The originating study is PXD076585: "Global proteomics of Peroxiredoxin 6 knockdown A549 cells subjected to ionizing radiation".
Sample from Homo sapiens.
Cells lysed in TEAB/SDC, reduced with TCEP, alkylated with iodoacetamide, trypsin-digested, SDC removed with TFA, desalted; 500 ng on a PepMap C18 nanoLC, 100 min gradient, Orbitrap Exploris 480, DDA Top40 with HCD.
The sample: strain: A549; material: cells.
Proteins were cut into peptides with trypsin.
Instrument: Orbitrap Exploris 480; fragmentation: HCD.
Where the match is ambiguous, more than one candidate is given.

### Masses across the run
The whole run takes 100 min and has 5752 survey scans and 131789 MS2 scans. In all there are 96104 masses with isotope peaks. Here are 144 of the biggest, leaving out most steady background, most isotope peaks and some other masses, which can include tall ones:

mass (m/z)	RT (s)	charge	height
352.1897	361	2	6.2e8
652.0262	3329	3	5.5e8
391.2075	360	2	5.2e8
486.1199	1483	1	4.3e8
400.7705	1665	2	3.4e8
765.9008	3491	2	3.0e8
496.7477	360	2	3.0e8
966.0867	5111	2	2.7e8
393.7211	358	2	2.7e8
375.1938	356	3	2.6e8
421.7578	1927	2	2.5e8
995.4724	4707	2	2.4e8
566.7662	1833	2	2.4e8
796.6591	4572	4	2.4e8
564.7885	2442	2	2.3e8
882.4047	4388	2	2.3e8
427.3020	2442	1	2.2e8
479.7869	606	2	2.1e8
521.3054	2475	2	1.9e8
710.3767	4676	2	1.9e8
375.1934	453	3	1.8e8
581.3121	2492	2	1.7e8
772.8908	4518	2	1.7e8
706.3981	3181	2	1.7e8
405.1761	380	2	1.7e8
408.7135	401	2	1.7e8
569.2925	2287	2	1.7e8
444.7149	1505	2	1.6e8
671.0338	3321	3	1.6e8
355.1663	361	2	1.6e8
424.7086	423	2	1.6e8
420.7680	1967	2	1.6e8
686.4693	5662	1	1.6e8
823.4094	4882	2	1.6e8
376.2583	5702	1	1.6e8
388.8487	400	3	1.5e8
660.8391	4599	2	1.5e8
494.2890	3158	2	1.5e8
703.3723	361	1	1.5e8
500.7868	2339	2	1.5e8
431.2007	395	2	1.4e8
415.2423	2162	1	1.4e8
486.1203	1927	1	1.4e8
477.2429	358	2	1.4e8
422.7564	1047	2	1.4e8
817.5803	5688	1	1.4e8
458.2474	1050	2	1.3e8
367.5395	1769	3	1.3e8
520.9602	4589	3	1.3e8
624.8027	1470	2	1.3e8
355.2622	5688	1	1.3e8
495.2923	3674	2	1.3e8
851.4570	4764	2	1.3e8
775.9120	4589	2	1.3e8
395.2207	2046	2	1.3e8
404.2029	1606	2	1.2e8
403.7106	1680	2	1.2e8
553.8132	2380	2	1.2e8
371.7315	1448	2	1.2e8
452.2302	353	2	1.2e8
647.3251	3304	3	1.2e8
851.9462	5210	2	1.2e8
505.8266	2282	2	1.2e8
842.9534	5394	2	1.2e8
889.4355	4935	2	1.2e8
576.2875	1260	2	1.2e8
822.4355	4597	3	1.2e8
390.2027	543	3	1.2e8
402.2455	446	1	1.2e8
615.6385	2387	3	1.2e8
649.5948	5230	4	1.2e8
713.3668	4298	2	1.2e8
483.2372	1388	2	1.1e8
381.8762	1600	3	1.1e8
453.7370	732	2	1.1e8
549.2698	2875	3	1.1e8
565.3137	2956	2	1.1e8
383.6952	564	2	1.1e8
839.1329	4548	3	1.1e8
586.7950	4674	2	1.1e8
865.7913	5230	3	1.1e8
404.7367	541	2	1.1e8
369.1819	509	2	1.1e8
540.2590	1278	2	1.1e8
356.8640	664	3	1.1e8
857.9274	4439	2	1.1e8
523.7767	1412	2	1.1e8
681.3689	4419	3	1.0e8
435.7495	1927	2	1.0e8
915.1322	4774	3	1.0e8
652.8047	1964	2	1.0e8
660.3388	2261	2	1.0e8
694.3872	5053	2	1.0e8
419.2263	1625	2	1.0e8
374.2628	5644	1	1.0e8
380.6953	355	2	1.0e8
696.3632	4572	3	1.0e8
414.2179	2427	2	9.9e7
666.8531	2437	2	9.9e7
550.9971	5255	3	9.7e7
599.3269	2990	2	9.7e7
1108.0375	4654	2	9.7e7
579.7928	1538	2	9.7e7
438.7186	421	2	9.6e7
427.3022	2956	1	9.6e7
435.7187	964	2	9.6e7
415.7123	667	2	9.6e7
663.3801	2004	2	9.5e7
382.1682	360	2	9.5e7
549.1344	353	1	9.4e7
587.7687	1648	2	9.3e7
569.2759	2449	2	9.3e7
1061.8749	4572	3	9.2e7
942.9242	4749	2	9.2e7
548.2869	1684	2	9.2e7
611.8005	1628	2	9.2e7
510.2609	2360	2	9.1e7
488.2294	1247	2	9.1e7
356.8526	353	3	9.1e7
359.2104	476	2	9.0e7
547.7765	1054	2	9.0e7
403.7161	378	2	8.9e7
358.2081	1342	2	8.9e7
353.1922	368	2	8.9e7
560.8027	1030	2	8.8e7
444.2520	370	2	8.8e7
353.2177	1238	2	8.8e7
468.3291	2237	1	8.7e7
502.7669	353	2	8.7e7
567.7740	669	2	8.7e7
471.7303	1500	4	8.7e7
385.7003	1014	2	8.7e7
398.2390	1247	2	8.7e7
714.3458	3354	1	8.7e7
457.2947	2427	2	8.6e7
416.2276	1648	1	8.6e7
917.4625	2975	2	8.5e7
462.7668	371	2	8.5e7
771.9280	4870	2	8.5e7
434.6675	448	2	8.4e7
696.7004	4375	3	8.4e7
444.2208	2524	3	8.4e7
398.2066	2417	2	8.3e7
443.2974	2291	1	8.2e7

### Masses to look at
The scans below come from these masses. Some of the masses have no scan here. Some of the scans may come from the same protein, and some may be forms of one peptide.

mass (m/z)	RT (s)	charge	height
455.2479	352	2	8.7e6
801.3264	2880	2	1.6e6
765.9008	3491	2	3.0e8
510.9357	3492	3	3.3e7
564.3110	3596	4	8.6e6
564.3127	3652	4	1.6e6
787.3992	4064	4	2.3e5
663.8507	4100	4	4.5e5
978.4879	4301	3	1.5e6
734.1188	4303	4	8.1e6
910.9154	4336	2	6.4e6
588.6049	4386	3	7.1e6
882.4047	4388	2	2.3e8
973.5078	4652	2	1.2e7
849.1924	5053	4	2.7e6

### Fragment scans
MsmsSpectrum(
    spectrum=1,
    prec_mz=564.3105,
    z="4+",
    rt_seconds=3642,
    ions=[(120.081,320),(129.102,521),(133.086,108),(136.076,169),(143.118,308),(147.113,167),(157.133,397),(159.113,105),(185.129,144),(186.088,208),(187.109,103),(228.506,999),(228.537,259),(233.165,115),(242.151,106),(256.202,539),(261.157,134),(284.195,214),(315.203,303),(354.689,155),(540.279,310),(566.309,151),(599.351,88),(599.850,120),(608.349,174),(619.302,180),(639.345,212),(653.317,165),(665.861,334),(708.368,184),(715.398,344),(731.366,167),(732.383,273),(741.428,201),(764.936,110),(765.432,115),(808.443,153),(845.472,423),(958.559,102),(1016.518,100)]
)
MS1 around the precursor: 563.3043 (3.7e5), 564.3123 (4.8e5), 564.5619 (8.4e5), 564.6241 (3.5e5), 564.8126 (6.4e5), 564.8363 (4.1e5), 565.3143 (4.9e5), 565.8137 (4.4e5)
Candidate: (+57.02)-VPTANVSVVDLTC(+57.02)RLEKPAK [unlikely]
Protein: Glyceraldehyde-3-phosphate dehydrogenase (GAPDH, P04406), if the peptide is right
Annotation: 129.102 a1; 715.398 y12²⁺; 665.861 y11²⁺; 540.279 b5; 315.203 y3; 639.345 b6; 708.368 b7-H2O; 608.349 y10²⁺; 147.113 y1; 808.443 y14²⁺; 599.850 y10-H2O²⁺+i; 765.432 y13²⁺+i; 764.936 y13²⁺; 599.351 y10-H2O²⁺

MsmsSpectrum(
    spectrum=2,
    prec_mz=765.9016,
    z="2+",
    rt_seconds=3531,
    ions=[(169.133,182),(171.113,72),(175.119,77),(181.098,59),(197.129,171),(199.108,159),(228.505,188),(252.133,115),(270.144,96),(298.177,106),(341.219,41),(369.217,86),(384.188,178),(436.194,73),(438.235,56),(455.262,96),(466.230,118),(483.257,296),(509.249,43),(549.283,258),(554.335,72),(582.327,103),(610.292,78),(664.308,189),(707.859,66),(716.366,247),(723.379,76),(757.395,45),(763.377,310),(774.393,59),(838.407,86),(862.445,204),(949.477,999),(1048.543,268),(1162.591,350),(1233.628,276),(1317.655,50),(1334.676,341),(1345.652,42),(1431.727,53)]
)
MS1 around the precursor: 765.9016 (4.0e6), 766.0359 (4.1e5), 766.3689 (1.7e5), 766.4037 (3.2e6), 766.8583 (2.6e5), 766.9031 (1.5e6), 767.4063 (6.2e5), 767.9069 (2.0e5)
Candidate: VPTANVSVVDLTC(+57.02)R [confident]
Protein: Glyceraldehyde-3-phosphate dehydrogenase (GAPDH, P04406)
Annotation: 949.477 y8; 1162.591 y10; 1334.676 y12; 763.377 y6; 483.257 b5; 1233.628 y11; 1048.543 y9; 549.283 y4; 716.366 y13²⁺; 862.445 y7; 664.308 y5; 169.133 a2; 384.188 internal PTAN; 197.129 b2; 199.108 internal PT; 466.230 b5-NH3; 252.133 internal PTA-H2O; 298.177 b3; 582.327 b6; 455.262 a5; 270.144 internal PTA; 369.217 b4; 175.119 y1; 436.194 y3; 171.113 internal PT-CO; 707.859 y13-NH3²⁺; 181.098 internal PT-H2O; 1431.727 y13; 1317.655 y12-NH3; 757.395 precursor-NH3²⁺; 341.219 a4

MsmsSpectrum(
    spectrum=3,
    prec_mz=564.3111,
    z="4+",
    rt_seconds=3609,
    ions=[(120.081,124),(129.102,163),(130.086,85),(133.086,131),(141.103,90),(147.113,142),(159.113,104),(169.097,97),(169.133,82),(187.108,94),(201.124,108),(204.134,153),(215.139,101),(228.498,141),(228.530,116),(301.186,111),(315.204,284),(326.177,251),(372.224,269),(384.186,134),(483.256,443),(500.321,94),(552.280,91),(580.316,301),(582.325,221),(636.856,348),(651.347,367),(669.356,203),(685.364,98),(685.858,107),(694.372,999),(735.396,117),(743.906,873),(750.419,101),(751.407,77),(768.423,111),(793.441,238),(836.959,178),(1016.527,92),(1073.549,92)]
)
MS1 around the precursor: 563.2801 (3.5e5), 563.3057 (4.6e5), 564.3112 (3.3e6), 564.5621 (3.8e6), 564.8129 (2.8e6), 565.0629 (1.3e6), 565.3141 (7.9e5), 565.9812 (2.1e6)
Candidate: VPTANVSVVDLTC(+57.02)RLEK(+57.02)PAK [likely]
Protein: Glyceraldehyde-3-phosphate dehydrogenase (GAPDH, P04406), if the peptide is right
Annotation: 694.372 y11²⁺; 743.906 y12²⁺; 483.256 b5; 651.347 b7-H2O; 636.856 y10²⁺; 580.316 y9²⁺; 315.204 y3; 793.441 y13²⁺; 582.325 b6; 669.356 b7; 836.959 y14²⁺; 129.102 y1-H2O; 147.113 y1; 384.186 internal PTAN; 735.396 y12-NH3²⁺; 768.423 b8; 201.124 y2-NH3; 685.858 y11-NH3²⁺; 159.113 internal VS-CO; 215.139 internal LT; 750.419 b8-H2O; 685.364 y11-H2O²⁺; 169.097 internal PA; 500.321 y4; 187.108 internal VS; 141.103 internal PA-CO; 130.086 y1-NH3; 169.133 a2

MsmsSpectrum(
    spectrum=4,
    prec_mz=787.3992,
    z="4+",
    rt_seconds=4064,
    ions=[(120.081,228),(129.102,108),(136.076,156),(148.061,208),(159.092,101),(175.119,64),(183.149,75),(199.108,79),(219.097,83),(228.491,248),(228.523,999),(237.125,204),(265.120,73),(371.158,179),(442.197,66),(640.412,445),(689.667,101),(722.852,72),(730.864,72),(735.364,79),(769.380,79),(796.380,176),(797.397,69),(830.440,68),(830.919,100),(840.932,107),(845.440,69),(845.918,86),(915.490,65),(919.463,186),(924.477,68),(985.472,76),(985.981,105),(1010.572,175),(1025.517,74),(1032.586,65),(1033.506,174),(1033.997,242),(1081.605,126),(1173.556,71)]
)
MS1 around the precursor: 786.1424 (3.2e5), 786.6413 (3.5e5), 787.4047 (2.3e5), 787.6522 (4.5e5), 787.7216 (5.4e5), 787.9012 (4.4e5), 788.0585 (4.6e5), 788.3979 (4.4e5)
Candidate: RVIISAPSADAPMFVMGVNHEK(+57.02)YDNSLK [unlikely]; RVIISAPSADAPMFVMGVNHEKYD(+57.02)NSLK [unlikely]
Protein: Glyceraldehyde-3-phosphate dehydrogenase (GAPDH, P04406), if the peptide is right
Annotation (first sequence): 640.412 b6; 120.081 b2-NH3²⁺; 919.463 y15²⁺; 371.158 internal PSAD; 796.380 y13²⁺; 1010.572 b10; 1033.506 y17²⁺; 136.076 Imm-Y; 1081.605 b11; 129.102 y1-H2O; 845.918 y14²⁺; 730.864 y12²⁺; 1173.556 y9-NH3; 924.477 y7; 442.197 internal PSADA

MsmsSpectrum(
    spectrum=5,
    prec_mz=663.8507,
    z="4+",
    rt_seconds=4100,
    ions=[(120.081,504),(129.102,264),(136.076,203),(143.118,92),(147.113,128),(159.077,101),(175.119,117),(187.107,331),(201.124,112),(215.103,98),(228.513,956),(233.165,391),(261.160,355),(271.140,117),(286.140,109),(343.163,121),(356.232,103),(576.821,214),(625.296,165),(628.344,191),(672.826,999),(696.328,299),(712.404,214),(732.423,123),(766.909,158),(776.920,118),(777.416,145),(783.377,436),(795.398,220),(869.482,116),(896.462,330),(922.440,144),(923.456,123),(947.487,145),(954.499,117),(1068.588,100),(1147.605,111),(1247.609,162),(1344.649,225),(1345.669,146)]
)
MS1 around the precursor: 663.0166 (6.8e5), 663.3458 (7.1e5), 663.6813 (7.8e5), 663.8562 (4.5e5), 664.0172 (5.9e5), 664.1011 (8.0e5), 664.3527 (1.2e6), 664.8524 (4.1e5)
Candidate: VIHDNFGIVEGLM(+57.02)TTVHAITATQK [unlikely]; VIHDNFGIVE(+57.02)GLMTTVHAITATQK [unlikely]
Protein: Glyceraldehyde-3-phosphate dehydrogenase (GAPDH, P04406), if the peptide is right
Annotation (first sequence): 120.081 Imm-F; 783.377 b7; 896.462 b8; 129.102 y1-H2O; 576.821 y11-H2O²⁺; 147.113 y1; 732.423 y7; 869.482 y8; 286.140 internal VEG

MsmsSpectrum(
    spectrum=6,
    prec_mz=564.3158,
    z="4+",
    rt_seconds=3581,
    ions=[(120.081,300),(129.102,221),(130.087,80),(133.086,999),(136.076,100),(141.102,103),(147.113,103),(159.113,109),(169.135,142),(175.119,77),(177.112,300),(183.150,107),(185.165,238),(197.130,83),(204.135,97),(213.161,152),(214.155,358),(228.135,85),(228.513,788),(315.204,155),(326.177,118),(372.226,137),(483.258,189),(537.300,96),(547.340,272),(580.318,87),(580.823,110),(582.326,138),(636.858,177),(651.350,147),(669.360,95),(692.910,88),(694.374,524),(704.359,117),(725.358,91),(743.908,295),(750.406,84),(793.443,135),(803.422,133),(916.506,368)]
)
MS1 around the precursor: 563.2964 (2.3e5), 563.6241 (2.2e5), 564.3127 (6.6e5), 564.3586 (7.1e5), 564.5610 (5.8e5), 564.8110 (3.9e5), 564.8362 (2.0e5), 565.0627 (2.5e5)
Candidate: VPTANVSVVDLTC(+57.02)RLEK(+57.02)PAK [unlikely]; VPTANVSVVDLTC(+57.02)RLE(+57.02)KPAK [unlikely]
Protein: Glyceraldehyde-3-phosphate dehydrogenase (GAPDH, P04406), if the peptide is right
Annotation (first sequence): 694.374 y11²⁺; 743.908 y12²⁺; 129.102 y1-H2O; 483.258 b5; 636.858 y10²⁺; 315.204 y3; 651.350 b7-H2O; 169.135 a2; 582.326 b6; 793.443 y13²⁺; 580.823 y9²⁺+i; 147.113 y1; 669.360 b7; 580.318 y9²⁺; 197.130 b2; 130.087 y1-NH3

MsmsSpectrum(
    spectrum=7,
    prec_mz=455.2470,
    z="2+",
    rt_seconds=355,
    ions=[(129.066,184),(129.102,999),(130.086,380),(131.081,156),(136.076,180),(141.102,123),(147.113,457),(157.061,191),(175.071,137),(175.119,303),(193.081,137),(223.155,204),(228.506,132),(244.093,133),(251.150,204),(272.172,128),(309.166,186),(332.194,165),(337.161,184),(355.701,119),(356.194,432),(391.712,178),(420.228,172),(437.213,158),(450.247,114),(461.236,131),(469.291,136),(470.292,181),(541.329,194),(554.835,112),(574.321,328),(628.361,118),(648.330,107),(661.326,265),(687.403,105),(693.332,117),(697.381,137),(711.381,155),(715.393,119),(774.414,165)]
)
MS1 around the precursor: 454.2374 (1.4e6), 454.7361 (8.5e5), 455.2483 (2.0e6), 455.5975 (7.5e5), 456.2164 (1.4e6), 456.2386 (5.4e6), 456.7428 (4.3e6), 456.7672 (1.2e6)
Candidate: AGAHLQGGAK [confident]
Protein: Glyceraldehyde-3-phosphate dehydrogenase (GAPDH, P04406)
Annotation: 129.102 y1-H2O; 147.113 y1; 356.194 internal LQGG; 130.086 y1-NH3; 309.166 a4; 129.066 b2; 337.161 b4; 332.194 y4; 355.701 y7²⁺; 450.247 b5

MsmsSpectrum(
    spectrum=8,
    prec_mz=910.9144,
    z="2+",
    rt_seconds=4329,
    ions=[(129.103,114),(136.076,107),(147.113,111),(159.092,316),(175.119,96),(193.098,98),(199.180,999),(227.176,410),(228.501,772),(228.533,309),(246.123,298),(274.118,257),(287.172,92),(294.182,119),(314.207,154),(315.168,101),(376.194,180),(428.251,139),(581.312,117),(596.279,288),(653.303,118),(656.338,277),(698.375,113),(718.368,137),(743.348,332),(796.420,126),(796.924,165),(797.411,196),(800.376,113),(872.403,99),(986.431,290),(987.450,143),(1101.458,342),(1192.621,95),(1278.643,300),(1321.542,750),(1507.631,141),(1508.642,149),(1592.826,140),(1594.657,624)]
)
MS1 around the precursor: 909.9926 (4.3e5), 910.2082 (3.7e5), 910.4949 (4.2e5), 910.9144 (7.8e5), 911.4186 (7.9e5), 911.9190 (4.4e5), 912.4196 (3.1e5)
Candidate: LISWYD(+57.02)NEFGYSNR [unlikely]
Protein: Glyceraldehyde-3-phosphate dehydrogenase (GAPDH, P04406), if the peptide is right
Annotation: 199.180 a2; 1321.542 y10; 1594.657 y12; 227.176 b2; 743.348 y6; 159.092 Imm-W; 246.123 internal SW-CO; 986.431 y8; 596.279 y5; 274.118 internal SW; 376.194 y3; 314.207 b3; 1508.642 y11+i; 1507.631 y11; 136.076 Imm-Y; 175.119 y1

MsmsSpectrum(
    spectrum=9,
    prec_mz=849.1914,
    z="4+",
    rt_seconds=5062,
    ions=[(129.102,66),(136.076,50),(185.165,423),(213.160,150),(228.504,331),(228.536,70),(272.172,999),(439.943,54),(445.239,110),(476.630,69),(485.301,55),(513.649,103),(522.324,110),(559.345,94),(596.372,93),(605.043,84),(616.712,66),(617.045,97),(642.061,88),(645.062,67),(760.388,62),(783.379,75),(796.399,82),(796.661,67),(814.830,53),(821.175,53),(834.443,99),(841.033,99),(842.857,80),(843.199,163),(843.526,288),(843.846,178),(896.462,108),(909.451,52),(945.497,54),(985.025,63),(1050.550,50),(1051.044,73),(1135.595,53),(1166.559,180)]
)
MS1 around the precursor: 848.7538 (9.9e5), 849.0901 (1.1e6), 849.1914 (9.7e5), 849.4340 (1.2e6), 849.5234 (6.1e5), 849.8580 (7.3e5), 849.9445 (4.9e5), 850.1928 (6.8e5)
Candidate: VIHDNFGIVEGLMTTVHAITATQK(+57.02)TVDGPSGK [unlikely]
Protein: Glyceraldehyde-3-phosphate dehydrogenase (GAPDH, P04406), if the peptide is right
Annotation: 185.165 a2; 213.160 b2; 445.239 y5; 896.462 b8; 834.443 y16²⁺; 783.379 b7; 1051.044 y20²⁺+i; 129.102 y1-H2O; 985.025 y19²⁺; 760.388 y8; 945.497 y9; 1135.595 y22²⁺; 1050.550 y20²⁺

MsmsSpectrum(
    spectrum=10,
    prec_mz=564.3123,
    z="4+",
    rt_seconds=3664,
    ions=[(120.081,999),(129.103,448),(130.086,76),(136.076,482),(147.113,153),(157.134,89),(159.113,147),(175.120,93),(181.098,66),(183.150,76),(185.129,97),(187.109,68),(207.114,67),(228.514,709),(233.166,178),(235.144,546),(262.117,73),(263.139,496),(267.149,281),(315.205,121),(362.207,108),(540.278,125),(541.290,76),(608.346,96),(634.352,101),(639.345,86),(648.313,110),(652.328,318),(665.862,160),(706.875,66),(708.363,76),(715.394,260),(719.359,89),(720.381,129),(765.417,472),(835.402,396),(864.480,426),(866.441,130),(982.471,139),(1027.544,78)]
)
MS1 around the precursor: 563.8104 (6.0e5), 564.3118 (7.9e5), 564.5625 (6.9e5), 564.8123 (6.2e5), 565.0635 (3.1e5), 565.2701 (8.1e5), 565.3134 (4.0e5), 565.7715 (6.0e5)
Candidate: (+57.02)-VPTANVSVVDLTC(+57.02)RLEKPAK [unlikely]
Protein: Glyceraldehyde-3-phosphate dehydrogenase (GAPDH, P04406), if the peptide is right
Annotation: 129.103 a1; 715.394 y12²⁺; 665.862 y11²⁺; 147.113 y1; 540.278 b5; 315.205 y3; 608.346 y10²⁺; 639.345 b6; 708.363 b7-H2O; 130.086 y1-NH3; 706.875 y12-NH3²⁺

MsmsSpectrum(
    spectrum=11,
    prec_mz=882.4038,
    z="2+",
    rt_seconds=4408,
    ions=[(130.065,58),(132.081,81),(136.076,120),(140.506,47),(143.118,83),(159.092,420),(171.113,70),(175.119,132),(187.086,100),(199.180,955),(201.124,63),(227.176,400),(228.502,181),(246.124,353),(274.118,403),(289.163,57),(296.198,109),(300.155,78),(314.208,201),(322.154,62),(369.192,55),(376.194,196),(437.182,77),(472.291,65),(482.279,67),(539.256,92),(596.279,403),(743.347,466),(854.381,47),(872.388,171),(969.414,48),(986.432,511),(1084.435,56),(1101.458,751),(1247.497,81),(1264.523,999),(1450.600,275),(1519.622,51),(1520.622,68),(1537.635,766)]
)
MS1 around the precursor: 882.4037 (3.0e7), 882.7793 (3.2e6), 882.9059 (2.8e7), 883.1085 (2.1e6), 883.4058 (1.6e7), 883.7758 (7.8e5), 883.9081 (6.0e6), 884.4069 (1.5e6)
Candidate: LISWYDNEFGYSNR [confident]
Protein: Glyceraldehyde-3-phosphate dehydrogenase (GAPDH, P04406)
Annotation: 1264.523 y10; 199.180 a2; 1537.635 y12; 1101.458 y9; 986.432 y8; 743.347 y6; 159.092 Imm-W; 274.118 internal SW; 596.279 y5; 227.176 b2; 246.124 internal SW-CO; 1450.600 y11; 314.208 b3; 376.194 y3; 872.388 y7; 175.119 y1; 136.076 Imm-Y; 296.198 b3-H2O; 539.256 y4; 1247.497 y10-NH3; 437.182 internal SWY; 1520.622 y12-H2O+i; 482.279 b4-H2O; 201.124 internal IS; 289.163 y2; 1084.435 y9-NH3; 1519.622 y12-H2O; 969.414 y8-NH3; 854.381 y7-H2O

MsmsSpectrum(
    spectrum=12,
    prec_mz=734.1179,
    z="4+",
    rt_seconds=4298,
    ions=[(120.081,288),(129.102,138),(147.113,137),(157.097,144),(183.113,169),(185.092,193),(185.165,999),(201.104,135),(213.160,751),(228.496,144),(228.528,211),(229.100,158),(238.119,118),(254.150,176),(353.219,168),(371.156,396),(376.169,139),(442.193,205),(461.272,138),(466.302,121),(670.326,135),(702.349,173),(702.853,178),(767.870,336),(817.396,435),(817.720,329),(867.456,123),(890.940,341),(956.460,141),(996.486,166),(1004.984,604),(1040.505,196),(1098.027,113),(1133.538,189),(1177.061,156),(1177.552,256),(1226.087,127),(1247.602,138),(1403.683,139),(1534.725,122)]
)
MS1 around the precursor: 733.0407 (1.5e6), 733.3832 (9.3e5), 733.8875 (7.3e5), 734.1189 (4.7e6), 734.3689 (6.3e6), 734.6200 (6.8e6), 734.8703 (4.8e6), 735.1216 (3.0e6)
Candidate: VIISAPSADAPMFVMGVNHEKYDNSLK [confident]
Protein: Glyceraldehyde-3-phosphate dehydrogenase (GAPDH, P04406)
Annotation: 185.165 a2; 213.160 b2; 1004.984 y17²⁺; 817.396 y14²⁺; 371.156 internal PSAD; 890.940 y15²⁺; 767.870 y13²⁺; 120.081 Imm-F; 442.193 internal PSADA; 1040.505 y18²⁺; 185.092 internal PS; 702.853 y12²⁺+i; 702.349 y12²⁺; 229.100 internal PM; 1177.061 y21²⁺; 157.097 internal GV; 956.460 y16²⁺; 376.169 internal PMF; 1403.683 y12; 461.272 y4; 129.102 y1-H2O; 1247.602 y10; 147.113 y1; 670.326 y17³⁺; 201.104 internal PM-CO; 867.456 y7; 1534.725 y13; 466.302 b5-H2O; 1098.027 y19²⁺

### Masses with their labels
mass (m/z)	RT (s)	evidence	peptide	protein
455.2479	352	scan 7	AGAHLQGGAK	GAPDH
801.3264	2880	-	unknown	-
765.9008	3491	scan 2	VPTANVSVVDLTC(+57.02)R	GAPDH
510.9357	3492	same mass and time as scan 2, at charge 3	VPTANVSVVDLTC(+57.02)R	GAPDH
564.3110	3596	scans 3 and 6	VPTANVSVVDLTC(+57.02)RLEK(+57.02)PAK (uncertain)	GAPDH, if the peptide is right
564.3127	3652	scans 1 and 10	(+57.02)-VPTANVSVVDLTC(+57.02)RLEKPAK (only a guess)	GAPDH, if the peptide is right
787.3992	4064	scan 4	RVIISAPSADAPMFVMGVNHEK(+57.02)YDNSLK (only a guess)	GAPDH, if the peptide is right
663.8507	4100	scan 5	VIHDNFGIVEGLM(+57.02)TTVHAITATQK (only a guess)	GAPDH, if the peptide is right
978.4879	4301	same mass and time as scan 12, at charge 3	VIISAPSADAPMFVMGVNHEKYDNSLK	GAPDH
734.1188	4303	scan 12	VIISAPSADAPMFVMGVNHEKYDNSLK	GAPDH
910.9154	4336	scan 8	LISWYD(+57.02)NEFGYSNR (only a guess)	GAPDH, if the peptide is right
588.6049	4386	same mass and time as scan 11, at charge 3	LISWYDNEFGYSNR	GAPDH
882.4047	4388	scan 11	LISWYDNEFGYSNR	GAPDH
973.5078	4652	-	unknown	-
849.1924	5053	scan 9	VIHDNFGIVEGLMTTVHAITATQK(+57.02)TVDGPSGK (only a guess)	GAPDH, if the peptide is right

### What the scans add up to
- Scans 2, 7, 11 and 12: 4 peptides of Glyceraldehyde-3-phosphate dehydrogenase (GAPDH, P04406). These scans cover residues 108-117, 119-145, 235-248 and 310-323 of its 335 residues. Scans 1, 3, 4, 5, 6, 8, 9 and 10 may belong here too.